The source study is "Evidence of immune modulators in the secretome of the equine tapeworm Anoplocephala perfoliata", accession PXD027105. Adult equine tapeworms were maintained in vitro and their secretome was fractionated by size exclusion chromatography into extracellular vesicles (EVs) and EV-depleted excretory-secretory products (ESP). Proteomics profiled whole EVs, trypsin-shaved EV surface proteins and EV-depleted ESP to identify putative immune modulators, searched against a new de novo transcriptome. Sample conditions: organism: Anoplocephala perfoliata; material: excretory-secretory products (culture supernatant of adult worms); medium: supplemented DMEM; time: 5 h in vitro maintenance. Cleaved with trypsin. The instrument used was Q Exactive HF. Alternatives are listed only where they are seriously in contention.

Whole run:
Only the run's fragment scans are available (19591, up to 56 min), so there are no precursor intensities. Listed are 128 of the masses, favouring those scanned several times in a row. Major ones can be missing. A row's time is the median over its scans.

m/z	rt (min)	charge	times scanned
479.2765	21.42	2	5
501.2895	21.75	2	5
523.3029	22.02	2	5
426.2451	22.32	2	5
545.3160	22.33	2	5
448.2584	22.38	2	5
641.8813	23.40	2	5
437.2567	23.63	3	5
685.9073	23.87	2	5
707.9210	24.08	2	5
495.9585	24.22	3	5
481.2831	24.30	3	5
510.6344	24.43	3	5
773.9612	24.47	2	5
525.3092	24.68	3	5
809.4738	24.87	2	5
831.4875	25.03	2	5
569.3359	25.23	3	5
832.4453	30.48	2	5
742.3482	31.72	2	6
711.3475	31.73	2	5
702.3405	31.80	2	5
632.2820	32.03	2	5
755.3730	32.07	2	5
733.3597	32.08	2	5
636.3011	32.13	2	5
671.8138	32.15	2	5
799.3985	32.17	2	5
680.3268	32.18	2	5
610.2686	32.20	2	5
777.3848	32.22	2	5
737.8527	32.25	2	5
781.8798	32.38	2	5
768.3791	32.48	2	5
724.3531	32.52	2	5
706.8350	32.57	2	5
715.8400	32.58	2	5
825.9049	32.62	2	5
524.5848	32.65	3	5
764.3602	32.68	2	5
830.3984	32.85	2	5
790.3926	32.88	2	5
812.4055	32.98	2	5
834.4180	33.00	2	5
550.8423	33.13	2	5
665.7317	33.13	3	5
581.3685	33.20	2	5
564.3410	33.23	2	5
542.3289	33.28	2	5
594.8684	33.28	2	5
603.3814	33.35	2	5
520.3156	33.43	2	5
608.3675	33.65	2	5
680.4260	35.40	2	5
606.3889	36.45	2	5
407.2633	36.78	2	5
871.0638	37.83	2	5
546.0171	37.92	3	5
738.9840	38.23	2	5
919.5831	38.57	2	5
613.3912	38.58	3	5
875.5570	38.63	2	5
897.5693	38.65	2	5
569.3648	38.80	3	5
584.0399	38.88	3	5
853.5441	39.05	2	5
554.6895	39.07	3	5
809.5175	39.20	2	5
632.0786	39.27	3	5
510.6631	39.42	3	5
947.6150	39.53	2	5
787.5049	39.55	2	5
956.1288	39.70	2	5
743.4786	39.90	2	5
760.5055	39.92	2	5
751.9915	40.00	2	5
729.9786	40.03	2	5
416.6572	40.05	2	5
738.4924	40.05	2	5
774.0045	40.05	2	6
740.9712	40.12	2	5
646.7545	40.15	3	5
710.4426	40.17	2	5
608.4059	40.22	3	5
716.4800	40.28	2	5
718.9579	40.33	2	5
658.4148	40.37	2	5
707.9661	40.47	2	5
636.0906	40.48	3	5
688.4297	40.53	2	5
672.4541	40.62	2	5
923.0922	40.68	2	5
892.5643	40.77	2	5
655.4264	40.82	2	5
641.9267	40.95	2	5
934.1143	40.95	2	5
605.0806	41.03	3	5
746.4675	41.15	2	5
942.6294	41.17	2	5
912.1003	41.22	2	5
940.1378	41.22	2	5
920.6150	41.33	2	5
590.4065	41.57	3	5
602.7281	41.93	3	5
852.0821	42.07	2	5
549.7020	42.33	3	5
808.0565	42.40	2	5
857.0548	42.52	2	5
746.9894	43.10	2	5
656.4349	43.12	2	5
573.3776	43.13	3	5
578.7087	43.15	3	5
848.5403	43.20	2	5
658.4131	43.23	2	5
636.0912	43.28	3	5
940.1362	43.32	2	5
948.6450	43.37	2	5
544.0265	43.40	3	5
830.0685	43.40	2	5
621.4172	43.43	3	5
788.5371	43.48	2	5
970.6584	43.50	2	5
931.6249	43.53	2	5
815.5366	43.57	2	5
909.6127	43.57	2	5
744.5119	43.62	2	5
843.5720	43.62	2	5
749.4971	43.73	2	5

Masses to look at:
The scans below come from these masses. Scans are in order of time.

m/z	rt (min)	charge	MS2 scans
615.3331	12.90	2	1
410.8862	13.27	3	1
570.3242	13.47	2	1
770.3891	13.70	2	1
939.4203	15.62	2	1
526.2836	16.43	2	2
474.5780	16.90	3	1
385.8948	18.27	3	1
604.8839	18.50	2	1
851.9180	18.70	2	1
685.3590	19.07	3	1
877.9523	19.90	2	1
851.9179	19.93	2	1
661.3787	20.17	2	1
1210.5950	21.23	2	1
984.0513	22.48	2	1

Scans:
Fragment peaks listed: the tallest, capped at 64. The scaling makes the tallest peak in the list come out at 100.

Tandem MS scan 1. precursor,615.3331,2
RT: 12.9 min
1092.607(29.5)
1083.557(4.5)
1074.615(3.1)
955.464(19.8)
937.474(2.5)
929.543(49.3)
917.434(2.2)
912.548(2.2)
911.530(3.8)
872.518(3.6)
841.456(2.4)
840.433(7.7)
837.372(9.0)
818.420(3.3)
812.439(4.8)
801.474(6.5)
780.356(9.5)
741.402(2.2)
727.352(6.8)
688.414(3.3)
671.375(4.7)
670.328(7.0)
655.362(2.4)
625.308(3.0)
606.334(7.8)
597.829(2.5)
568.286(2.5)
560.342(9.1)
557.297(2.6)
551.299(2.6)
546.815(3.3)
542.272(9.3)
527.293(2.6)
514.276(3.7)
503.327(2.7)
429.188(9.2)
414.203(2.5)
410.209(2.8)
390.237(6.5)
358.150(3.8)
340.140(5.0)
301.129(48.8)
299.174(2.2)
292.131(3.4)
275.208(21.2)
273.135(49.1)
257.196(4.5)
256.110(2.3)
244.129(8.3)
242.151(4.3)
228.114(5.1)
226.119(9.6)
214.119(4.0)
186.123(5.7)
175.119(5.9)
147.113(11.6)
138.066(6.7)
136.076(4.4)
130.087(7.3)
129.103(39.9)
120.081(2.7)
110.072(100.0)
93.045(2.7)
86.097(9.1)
Matched peaks:
86.10,Imm-L/I
110.07,Imm-H
129.10,y1-H2O
130.09,y1-NH3
136.08,Imm-Y
147.11,y1
242.15,int LQ
244.13,int DK
257.20,y2-H2O
273.14,a2
275.21,y2
292.13,int YGA
301.13,b2
340.14,b3-H2O
358.15,b3
390.24,y3
429.19,b4
514.28,a5
542.27,b5
560.34,y5
606.33,precursor-H2O^2
670.33,b6
671.38,y6-NH3
727.35,b7
801.47,y7
812.44,a8
840.43,b8
872.52,y8
911.53,y9-H2O
929.54,y9
955.46,b9
1083.56,b10
1092.61,y10
Suggested sequence: HYGALQGLDKK [firm, 99%]

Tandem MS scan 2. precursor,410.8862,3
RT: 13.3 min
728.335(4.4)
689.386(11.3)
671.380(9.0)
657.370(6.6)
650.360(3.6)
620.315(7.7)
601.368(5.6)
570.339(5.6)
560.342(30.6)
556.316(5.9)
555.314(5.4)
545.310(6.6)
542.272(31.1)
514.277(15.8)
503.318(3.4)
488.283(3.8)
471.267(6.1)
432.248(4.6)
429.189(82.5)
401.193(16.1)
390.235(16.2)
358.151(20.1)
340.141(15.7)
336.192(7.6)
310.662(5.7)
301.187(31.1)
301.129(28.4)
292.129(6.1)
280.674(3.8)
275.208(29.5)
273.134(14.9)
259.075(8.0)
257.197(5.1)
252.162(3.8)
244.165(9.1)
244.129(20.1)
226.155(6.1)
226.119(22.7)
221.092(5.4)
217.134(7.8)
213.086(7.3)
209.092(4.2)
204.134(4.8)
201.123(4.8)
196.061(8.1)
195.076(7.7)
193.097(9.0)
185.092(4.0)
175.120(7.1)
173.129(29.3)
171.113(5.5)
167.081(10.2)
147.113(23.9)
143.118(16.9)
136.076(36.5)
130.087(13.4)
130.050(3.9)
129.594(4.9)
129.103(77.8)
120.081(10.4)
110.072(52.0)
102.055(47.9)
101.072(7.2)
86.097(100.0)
Compared with scan 1, the neutral mass is about 0.99 Da heavier. Shared peaks include that scan's b2, b3, b4, b5, y1, y2, y3 and y5. Shifted by that mass: scan 1's b7 to 728.34.
Matched peaks:
86.10,Imm-L/I
110.07,Imm-H
129.10,y1-H2O
129.59,y2-NH3^2
130.09,y1-NH3
136.08,Imm-Y
143.12,int GL-CO
147.11,y1
171.11,int GL
193.10,int YG-CO
221.09,int YG
244.13,int DK
252.16,y4^2
257.20,y2-H2O
273.13,a2
275.21,y2
280.67,y5^2
292.13,int YGA
301.13,b2
336.19,y6-H2O^2
340.14,b3-H2O
358.15,b3
390.24,y3
401.19,a4
429.19,b4
503.32,y4
514.28,a5
542.27,b5
560.34,y5
671.38,y6-H2O
689.39,y6
728.34,b7
Suggested sequence: HYGALQ[+0.9840]GLDKK [firm, 99%]

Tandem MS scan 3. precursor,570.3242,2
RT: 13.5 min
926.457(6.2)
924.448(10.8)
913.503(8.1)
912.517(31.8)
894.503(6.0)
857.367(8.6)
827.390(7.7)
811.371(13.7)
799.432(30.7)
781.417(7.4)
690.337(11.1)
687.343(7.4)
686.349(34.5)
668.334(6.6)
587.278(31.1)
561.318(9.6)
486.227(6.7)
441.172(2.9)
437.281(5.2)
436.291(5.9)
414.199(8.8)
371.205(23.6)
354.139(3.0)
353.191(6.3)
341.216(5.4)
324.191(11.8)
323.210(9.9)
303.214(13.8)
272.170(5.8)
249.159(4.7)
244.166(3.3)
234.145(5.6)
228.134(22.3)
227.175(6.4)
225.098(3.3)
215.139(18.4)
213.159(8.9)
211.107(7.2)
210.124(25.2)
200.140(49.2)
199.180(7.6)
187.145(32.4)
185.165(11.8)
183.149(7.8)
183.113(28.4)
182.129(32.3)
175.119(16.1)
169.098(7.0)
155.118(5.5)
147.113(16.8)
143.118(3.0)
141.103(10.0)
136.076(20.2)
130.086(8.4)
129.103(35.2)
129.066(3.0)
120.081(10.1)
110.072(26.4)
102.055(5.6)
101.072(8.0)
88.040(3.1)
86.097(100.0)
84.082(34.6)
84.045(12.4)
Matched peaks:
84.05,Imm-Q-NH3
84.08,Imm-K-NH3
86.10,Imm-L/I
88.04,Imm-D
101.07,a1
110.07,Imm-H
129.10,y1-H2O
130.09,y1-NH3
147.11,y1
185.17,int VI-CO
199.18,int IL-CO
200.14,a2
210.12,b2-H2O
211.11,b2-NH3
213.16,int VI
225.10,int HS
227.18,int IL
228.13,b2
234.15,y2
323.21,b3-H2O
324.19,b3-NH3
341.22,b3
353.19,y3-H2O
354.14,int TDH
371.21,y3
436.29,b4-H2O
437.28,b4-NH3
441.17,int TDHS
486.23,y4
561.32,precursor-H2O^2
587.28,y5
668.33,y6-H2O
686.35,y6
781.42,y7-H2O
799.43,y7
894.50,y8-H2O
912.52,y8
Suggested sequence: QVILVTDHSK [firm, 99%]

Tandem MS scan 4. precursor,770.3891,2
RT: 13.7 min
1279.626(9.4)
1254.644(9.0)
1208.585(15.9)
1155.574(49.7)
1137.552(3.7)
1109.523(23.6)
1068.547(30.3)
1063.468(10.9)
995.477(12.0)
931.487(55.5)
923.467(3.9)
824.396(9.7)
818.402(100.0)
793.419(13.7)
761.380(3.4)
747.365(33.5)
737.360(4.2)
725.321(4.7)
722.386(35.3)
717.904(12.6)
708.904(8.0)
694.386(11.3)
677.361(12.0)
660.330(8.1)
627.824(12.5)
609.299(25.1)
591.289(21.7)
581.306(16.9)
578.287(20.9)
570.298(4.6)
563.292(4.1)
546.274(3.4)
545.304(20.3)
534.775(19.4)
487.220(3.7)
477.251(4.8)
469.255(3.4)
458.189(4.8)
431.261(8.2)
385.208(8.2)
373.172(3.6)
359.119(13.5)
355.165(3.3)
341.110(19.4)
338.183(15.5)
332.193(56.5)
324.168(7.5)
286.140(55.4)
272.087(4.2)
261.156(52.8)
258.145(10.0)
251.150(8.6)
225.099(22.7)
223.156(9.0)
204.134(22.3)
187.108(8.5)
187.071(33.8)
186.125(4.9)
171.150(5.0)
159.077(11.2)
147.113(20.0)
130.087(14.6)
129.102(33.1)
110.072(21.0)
Matched peaks:
110.07,Imm-H
129.10,y1-H2O
130.09,y1-NH3
147.11,y1
159.08,a2
186.13,y2-H2O
187.07,b2
187.11,y2-NH3
204.13,y2
223.16,int HI-CO
225.10,int SH
251.15,int HI
258.15,a3
261.16,y3
286.14,b3
324.17,int VSH
332.19,y4
338.18,int SHI
385.21,b4
431.26,y5
534.78,y11^2
545.30,y6
578.29,y12^2
581.31,a6
591.29,b6-H2O
609.30,b6
627.82,y13^2
660.33,y7
677.36,y14^2
694.39,a7
722.39,b7
747.37,y8
761.38,precursor-H2O^2
793.42,b8
818.40,y9
931.49,y10
995.48,b10
1068.55,y11
1109.52,b11
1155.57,y12
1208.59,b12
1254.64,y13
1279.63,b13
Suggested sequence: GEVVSHIASDNVAGGK [firm, 99%]

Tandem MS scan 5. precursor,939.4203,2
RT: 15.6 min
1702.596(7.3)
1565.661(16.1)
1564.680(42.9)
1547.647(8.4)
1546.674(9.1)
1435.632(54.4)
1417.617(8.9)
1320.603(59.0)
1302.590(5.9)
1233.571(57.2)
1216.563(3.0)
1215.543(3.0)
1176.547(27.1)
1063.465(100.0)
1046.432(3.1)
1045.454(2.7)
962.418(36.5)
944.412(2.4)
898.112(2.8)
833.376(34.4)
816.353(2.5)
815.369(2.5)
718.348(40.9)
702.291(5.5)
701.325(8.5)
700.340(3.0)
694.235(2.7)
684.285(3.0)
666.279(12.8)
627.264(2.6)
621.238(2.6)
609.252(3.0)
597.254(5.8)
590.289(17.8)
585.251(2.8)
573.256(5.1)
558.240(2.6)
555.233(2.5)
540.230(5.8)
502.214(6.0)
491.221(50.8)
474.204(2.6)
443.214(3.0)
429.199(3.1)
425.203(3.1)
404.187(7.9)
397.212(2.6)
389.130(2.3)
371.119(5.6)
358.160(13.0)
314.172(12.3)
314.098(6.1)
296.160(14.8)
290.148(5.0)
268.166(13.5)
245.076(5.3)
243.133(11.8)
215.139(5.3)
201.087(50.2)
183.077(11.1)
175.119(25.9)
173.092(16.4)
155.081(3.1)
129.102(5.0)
Matched peaks:
173.09,a2
175.12,y1
183.08,b2-H2O
201.09,b2
215.14,int LT
243.13,int IE
245.08,int ED
290.15,y2
296.16,b3-H2O
314.17,b3
358.16,int IED
389.13,int EDSG
404.19,y3
425.20,b4-H2O
429.20,int AIED
443.21,b4
491.22,y4
540.23,b5-H2O
558.24,b5
573.26,y5-NH3
590.29,y5
627.26,b6-H2O
684.29,b7-H2O
700.34,y6-H2O
701.33,y6-NH3
702.29,b7
718.35,y6
816.35,y7-NH3
833.38,y7
944.41,y8-H2O
962.42,y8
1046.43,y9-NH3
1063.47,y9
1176.55,y10
1233.57,y11
1302.59,y12-H2O
1320.60,y12
1417.62,y13-H2O
1435.63,y13
1546.67,y14-H2O
1547.65,y14-NH3
1564.68,y14
Suggested sequence: EAIEDSGLTEDQVSNDR [firm, 99%]

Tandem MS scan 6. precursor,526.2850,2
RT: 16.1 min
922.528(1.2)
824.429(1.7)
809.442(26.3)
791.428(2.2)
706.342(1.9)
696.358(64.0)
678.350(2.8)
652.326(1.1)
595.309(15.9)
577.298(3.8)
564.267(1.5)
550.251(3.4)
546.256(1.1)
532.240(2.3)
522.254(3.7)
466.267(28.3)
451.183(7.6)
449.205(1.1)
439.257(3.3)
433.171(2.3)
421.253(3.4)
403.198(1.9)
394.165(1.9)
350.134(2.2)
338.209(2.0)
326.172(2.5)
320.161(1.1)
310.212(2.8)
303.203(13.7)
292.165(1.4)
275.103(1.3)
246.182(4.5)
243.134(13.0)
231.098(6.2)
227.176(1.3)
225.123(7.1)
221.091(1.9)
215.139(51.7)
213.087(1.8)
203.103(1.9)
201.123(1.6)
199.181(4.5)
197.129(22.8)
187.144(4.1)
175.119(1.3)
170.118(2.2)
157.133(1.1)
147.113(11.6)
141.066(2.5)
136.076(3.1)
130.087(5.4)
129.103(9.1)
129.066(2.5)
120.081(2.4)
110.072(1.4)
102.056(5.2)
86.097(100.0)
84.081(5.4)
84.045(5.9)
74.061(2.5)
Matched peaks:
74.06,Imm-T
84.05,Imm-E-H2O
84.08,Imm-K-NH3
86.10,Imm-L/I
102.06,a1
129.10,y1-H2O
130.09,y1-NH3
136.08,Imm-Y
147.11,y1
199.18,int LI-CO
203.10,int TE-CO
213.09,int TE-H2O
215.14,a2
221.09,int YG
225.12,b2-H2O
227.18,int LI
231.10,int TE
243.13,b2
246.18,y2
303.20,y3
320.16,int YGV
338.21,b3-H2O
350.13,int EYG
394.17,int TEY
439.26,b4-H2O
449.21,int EYGV
451.18,int TEYG
466.27,y4
577.30,y5-H2O
595.31,y5
678.35,y6-H2O
696.36,y6
791.43,y7-H2O
809.44,y7
922.53,y8
Suggested sequence: ELITEYGVK [firm, 99%]

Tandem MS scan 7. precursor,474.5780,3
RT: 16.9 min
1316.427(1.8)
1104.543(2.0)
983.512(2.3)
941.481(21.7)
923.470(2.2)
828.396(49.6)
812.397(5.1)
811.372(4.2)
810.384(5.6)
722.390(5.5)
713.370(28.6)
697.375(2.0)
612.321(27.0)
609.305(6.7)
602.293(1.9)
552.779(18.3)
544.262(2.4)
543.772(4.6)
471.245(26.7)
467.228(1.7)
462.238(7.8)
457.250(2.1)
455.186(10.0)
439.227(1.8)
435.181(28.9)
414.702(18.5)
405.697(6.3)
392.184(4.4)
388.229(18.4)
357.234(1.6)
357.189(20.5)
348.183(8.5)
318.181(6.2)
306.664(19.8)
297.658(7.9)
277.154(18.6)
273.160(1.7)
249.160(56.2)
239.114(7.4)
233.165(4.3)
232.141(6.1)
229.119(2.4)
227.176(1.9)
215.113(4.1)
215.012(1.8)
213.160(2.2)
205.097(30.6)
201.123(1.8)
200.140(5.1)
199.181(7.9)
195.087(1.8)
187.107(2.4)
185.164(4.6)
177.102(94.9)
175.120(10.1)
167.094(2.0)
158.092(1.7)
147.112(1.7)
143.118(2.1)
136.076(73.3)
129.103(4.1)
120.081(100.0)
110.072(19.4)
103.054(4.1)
Matched peaks:
110.07,Imm-H
120.08,Imm-F
136.08,Imm-Y
158.09,y1-NH3
175.12,y1
177.10,a2
201.12,int LD-CO
205.10,b2
215.11,y2-NH3
229.12,int LD
232.14,y2
239.11,int TH
249.16,int LY-CO
277.15,int LY
297.66,y6-H2O^2
306.66,y6^2
318.18,b3
348.18,y7-H2O^2
357.19,y7^2
388.23,y4
392.18,int YLD
405.70,y8-H2O^2
414.70,y8^2
457.25,y5-H2O
462.24,y9-H2O^2
467.23,int LDTH
471.25,y9^2
543.77,y10-H2O^2
544.26,y10-NH3^2
552.78,y10^2
612.32,y6
713.37,y7
810.38,y8-H2O
811.37,y8-NH3
828.40,y8
923.47,y9-H2O
941.48,y9
1104.54,y10
Suggested sequence: GFLYLDTHSGVGR [firm, 99%]

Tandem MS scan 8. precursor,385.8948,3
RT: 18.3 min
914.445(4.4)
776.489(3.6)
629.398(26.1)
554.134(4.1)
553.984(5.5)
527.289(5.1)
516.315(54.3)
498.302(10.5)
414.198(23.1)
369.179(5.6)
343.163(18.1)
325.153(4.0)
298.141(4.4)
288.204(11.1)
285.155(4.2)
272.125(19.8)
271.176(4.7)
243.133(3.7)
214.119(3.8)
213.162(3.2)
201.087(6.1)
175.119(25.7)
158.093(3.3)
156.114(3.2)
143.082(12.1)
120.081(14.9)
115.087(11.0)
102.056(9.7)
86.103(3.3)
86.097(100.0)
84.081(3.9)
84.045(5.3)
Matched peaks:
84.05,Imm-E-H2O
86.10,Imm-L/I
102.06,Imm-E
115.09,a2
143.08,b2
158.09,y1-NH3
175.12,y1
201.09,int AE
213.16,int VI
243.13,int IE
271.18,y2-NH3
272.13,b3
288.20,y2
325.15,b4-H2O
343.16,b4
414.20,b5
498.30,y4-H2O
516.32,y4
527.29,b6
629.40,y5
Suggested sequence: AAEAAIIEVIR [firm, 99%]

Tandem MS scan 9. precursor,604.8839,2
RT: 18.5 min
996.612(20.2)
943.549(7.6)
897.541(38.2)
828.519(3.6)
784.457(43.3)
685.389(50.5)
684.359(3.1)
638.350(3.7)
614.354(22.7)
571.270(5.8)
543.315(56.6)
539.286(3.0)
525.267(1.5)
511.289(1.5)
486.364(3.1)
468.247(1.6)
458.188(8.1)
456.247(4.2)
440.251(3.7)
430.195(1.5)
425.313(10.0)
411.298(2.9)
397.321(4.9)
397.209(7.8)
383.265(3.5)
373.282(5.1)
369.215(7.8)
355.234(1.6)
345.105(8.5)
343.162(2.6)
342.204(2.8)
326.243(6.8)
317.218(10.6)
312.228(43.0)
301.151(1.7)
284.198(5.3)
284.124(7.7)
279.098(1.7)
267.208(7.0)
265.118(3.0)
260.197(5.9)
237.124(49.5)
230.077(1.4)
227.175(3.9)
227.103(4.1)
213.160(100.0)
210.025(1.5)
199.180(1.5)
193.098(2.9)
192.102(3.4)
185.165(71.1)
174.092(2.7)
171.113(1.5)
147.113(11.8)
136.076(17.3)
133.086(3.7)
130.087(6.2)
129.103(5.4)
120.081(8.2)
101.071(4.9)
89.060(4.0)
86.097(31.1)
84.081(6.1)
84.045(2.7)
Matched peaks:
84.05,Imm-E-H2O
84.08,Imm-K-NH3
86.10,Imm-L/I
129.10,y1-H2O
130.09,y1-NH3
147.11,y1
171.11,int VA
185.17,a2
213.16,b2
227.10,int PE
260.20,y2
284.12,int PEG
284.20,int LVA
312.23,b3
317.22,y3
326.24,int LVL
355.23,int LVAA
383.27,int VLVA
397.21,int PEGI
425.31,b4
543.32,y5
614.35,y6
685.39,y7
784.46,y8
897.54,y9
996.61,y10
Suggested sequence: VLVLVAAPEGIK [firm, 99%]

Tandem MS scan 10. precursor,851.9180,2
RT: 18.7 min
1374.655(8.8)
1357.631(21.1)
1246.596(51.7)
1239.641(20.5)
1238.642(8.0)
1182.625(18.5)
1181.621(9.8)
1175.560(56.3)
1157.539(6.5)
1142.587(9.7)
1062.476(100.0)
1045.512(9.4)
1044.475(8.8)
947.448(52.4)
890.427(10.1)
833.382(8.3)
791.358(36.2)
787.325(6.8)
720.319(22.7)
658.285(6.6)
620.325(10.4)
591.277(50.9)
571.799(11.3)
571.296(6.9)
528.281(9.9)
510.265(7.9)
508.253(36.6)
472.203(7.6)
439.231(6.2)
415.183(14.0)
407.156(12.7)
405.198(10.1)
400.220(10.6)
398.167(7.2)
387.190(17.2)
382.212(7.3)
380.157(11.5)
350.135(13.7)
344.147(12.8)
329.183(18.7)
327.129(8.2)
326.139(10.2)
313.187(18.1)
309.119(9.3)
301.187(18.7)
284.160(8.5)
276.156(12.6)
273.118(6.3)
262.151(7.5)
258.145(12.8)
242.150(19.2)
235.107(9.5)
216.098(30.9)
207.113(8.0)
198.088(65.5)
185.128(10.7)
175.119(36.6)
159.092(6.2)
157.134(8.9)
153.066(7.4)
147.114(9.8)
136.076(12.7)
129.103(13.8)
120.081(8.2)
Matched peaks:
129.10,y1-H2O
147.11,y1
157.13,int AL-CO
159.09,Imm-W
185.13,int AL
198.09,b3-H2O
216.10,b3
242.15,int LQ
258.15,y2-H2O
276.16,y2
301.19,a4
313.19,int ALQ
329.18,b4
387.19,y3-H2O
400.22,int SALQ
405.20,y3
439.23,b5-H2O
510.27,b6-H2O
528.28,b6
591.28,y4
720.32,y5
791.36,y6
890.43,y7
947.45,y8
1062.48,y9
1157.54,y10-H2O
1175.56,y10
1246.60,y11
1357.63,y12-NH3
1374.66,y12
Suggested sequence: GSALQALN[+0.9840]GVAEWEEK [firm, 99%]

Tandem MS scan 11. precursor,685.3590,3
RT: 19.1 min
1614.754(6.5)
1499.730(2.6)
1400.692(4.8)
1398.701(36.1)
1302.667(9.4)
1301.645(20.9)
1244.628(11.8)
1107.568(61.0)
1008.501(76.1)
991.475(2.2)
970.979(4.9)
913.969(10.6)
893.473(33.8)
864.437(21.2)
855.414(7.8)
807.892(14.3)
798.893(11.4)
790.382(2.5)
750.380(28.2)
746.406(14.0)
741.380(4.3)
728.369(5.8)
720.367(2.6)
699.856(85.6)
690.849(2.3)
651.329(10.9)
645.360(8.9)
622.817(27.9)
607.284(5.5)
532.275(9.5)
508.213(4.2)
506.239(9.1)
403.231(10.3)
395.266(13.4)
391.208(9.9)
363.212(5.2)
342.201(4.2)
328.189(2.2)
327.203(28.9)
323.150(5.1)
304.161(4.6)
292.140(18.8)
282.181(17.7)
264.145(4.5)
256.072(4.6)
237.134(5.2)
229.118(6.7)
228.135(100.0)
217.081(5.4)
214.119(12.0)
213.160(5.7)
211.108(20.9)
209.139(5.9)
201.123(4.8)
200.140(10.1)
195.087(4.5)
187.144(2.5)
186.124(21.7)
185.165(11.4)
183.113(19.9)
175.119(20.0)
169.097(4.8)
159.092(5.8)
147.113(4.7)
Matched peaks:
175.12,y1
185.17,int VI-CO
186.12,int NV-CO
195.09,int GH
200.14,a2
201.12,int ID-CO
209.14,int HV-CO
211.11,b2-NH3
213.16,int VI
214.12,int NV
217.08,int DT
228.14,b2
229.12,int ID
237.13,int HV
292.14,int PGH
304.16,y2
327.20,b3
328.19,int VID
342.20,int IEV
391.21,int PGHV
403.23,y3
506.24,int PGHVD
532.28,y4
622.82,y10^2
645.36,y5
651.33,y11^2
690.85,y12-H2O^2
699.86,y12^2
741.38,y13-H2O^2
746.41,y6
750.38,y13^2
798.89,y14-H2O^2
807.89,y14^2
864.44,y15^2
893.47,y7
913.97,y16^2
991.48,y8-NH3
1008.50,y8
1107.57,y9
1244.63,y10
1301.65,y11
1398.70,y12
Suggested sequence: INVIDTPGHVDFTIEVER [firm, 99%]

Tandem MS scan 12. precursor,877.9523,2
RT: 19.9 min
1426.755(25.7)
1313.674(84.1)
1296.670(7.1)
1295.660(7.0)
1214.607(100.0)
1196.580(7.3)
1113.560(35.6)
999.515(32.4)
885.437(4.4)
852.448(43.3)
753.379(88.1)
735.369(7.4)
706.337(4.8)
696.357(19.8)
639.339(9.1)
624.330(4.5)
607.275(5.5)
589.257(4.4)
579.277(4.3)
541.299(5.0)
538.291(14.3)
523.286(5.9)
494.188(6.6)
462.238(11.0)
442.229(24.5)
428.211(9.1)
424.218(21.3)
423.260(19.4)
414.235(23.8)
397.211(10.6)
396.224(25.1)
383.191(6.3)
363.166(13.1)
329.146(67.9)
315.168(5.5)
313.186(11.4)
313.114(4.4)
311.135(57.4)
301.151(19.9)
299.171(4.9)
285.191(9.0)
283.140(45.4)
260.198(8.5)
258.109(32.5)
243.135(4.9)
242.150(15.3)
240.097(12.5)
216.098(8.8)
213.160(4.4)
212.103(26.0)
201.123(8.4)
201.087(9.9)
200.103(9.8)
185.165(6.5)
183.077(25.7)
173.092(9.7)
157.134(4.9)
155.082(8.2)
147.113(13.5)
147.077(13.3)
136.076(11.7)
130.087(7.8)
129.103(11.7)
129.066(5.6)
Matched peaks:
129.07,int AG
129.10,y1-H2O
130.09,y1-NH3
136.08,Imm-Y
147.11,y1
173.09,a2
183.08,b2-H2O
185.17,int IV-CO
200.10,int AGA
201.09,b2
201.12,int VT
213.16,int IV
216.10,int TN
240.10,b3-H2O
242.15,int GAI
258.11,b3
260.20,y2
301.15,a4
311.14,b4-H2O
313.19,int AGAI
315.17,int VTN
329.15,b4
363.17,int TNF
414.24,a5
423.26,y3
424.22,b5-H2O
442.23,b5
462.24,int VTNF
523.29,b6-H2O
538.29,y4
541.30,b6
624.33,b7-H2O
639.34,y5
696.36,y6
735.37,y7-H2O
753.38,y7
852.45,y8
999.52,y9
1113.56,y10
1214.61,y11
1295.66,y12-H2O
1296.67,y12-H2O M+1
1313.67,y12
1426.76,y13
Suggested sequence: EAGAIVTNFVGGTDYLK [good, 90%]; EAGALVTNFVGGTDYLK [speculative, 5%]
The I/L forms fit the peaks equally well.

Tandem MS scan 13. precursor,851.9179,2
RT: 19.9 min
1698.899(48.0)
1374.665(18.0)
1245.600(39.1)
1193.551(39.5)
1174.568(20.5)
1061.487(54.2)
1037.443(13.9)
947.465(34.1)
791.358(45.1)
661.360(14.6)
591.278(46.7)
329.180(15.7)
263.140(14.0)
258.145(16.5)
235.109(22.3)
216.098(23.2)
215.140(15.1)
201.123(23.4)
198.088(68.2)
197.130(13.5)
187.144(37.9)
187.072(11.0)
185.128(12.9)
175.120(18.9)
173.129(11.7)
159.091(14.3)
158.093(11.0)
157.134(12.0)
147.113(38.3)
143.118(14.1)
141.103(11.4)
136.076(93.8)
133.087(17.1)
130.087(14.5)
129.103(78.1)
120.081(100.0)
Same precursor as scan 10. A modification may sit on another residue here, which would move the fragments between the two sites. The peaks in common include that scan's b3, b4, y1, y4, y6, y8 and y12.
Matched peaks:
129.10,y1-H2O
130.09,y1-NH3
147.11,y1
157.13,int AL-CO
159.09,Imm-W
185.13,int AL
198.09,b3-H2O
216.10,b3
258.15,y2-H2O
329.18,b4
591.28,y4
791.36,y6
947.47,y8
1061.49,y9
1174.57,y10
1245.60,y11
1374.67,y12
Suggested sequence: GSALQ[+0.9840]ALNGVAEWEEK [good, 90%]

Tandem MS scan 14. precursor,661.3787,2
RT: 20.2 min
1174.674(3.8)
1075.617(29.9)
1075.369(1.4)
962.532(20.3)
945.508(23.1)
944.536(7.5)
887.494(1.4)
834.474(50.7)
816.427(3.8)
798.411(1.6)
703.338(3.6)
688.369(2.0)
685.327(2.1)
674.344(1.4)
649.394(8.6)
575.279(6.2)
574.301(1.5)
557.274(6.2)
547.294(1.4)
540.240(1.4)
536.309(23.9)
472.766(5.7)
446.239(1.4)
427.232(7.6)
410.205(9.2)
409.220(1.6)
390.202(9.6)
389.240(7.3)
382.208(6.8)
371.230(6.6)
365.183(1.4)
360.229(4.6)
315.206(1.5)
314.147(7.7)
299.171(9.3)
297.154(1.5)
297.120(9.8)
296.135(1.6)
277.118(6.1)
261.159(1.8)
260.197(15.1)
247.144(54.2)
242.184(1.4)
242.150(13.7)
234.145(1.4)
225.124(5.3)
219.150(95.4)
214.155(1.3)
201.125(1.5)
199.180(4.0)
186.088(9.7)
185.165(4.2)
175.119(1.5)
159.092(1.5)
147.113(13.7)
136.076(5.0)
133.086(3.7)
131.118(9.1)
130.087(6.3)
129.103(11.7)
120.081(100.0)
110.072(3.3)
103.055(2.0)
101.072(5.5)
Matched peaks:
101.07,Imm-Q
120.08,Imm-F
129.10,y1-H2O
130.09,y1-NH3
147.11,y1
186.09,int QG
214.16,int IQ-CO
219.15,a2
242.15,int IQ
247.14,b2
260.20,y2
261.16,int IF
277.12,int FE
299.17,int IQG
314.15,int QGQ
360.23,b3
371.23,y3-H2O
389.24,y3
390.20,int IFE
427.23,int IQGQ
446.24,int GQIF
472.77,y8-H2O^2
536.31,y4
649.39,y5
834.47,y7
945.51,y8-NH3
962.53,y8
1075.62,y9
1174.67,y10
Suggested sequence: FVIQGQIFELK [firm, 99%]

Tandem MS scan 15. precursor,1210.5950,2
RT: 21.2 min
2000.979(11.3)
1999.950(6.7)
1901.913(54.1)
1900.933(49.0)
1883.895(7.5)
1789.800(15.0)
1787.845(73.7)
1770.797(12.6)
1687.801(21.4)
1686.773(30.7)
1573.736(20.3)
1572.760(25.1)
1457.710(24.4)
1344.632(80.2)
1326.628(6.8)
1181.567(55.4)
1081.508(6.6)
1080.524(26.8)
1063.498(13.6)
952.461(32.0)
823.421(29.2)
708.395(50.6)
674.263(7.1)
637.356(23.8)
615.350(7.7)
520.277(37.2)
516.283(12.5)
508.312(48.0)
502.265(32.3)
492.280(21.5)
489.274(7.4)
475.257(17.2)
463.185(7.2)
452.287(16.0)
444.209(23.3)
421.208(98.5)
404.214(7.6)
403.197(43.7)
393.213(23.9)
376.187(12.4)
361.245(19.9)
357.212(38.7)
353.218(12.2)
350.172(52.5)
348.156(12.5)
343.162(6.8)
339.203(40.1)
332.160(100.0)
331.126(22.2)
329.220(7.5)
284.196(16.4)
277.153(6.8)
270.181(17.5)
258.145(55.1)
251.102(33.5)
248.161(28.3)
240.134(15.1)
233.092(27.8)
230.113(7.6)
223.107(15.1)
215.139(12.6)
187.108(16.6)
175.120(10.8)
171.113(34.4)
Matched peaks:
171.11,int VA
187.11,int SV
215.14,int IT
223.11,a2
230.11,int TQ
233.09,b2-H2O
240.13,int SVA-H2O
248.16,y2
251.10,b2
258.15,int SVA
270.18,int VAV
277.15,int IY
284.20,int AVI
331.13,int TND
332.16,b3-H2O
343.16,int NDI
348.16,int AEF
350.17,b3
357.21,int SVAV
361.25,y3
393.21,a4
403.20,b4-H2O
421.21,b4
444.21,int ITND
463.19,int DAEF
492.28,a5
502.27,b5-H2O
508.31,y4
520.28,b5
615.35,b6-H2O
637.36,y5
708.40,y6
823.42,y7
952.46,y8
1063.50,y9-NH3
1080.52,y9
1181.57,y10
1326.63,y11-H2O
1344.63,y11
1457.71,y12
1572.76,y13
1686.77,y14
1770.80,y15-NH3
1787.85,y15
1883.90,y16-NH3
1900.93,y16
Suggested sequence: YSVAVITNDIYTQEDAEFLTK [firm, 99%]

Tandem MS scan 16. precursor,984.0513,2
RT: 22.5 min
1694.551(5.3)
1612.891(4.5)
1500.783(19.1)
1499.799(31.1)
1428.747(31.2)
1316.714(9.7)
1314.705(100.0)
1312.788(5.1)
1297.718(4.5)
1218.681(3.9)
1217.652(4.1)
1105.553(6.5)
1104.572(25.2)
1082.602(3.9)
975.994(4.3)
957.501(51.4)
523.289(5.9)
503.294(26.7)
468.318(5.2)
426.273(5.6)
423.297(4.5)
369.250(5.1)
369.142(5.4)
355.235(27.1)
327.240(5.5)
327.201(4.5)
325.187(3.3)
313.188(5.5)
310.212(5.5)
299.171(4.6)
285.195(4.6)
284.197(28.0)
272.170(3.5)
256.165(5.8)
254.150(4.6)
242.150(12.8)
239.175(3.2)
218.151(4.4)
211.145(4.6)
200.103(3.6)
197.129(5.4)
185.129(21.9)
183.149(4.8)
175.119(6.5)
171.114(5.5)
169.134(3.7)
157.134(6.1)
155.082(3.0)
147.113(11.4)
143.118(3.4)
Matched peaks:
143.12,int AV-CO
157.13,a2
171.11,int AV
175.12,y1
183.15,int PI-CO
185.13,b2
211.15,int PI
242.15,int QL
256.17,int AIA
284.20,b3
299.17,int IAN
325.19,int NPI
327.24,a4
355.24,b4
468.32,b5
503.29,y4
957.50,y8
1104.57,y9
1217.65,y10
1218.68,b12-H2O
1314.71,y11
1428.75,y12
1499.80,y13
Suggested sequence: LAVAIANPIFPELDSQLR [firm, 99%]

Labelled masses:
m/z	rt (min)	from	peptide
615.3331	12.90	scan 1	HYGALQGLDKK
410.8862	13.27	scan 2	HYGALQ[+0.9840]GLDKK
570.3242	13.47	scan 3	QVILVTDHSK
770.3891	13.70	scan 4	GEVVSHIASDNVAGGK
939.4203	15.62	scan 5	EAIEDSGLTEDQVSNDR
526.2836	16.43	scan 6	ELITEYGVK
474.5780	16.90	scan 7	GFLYLDTHSGVGR
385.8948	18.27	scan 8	AAEAAIIEVIR
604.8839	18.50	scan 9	VLVLVAAPEGIK
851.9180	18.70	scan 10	GSALQALN[+0.9840]GVAEWEEK
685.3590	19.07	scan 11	INVIDTPGHVDFTIEVER
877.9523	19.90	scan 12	EAGAIVTNFVGGTDYLK
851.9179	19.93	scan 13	GSALQ[+0.9840]ALNGVAEWEEK
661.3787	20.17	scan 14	FVIQGQIFELK
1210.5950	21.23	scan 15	YSVAVITNDIYTQEDAEFLTK
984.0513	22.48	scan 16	LAVAIANPIFPELDSQLR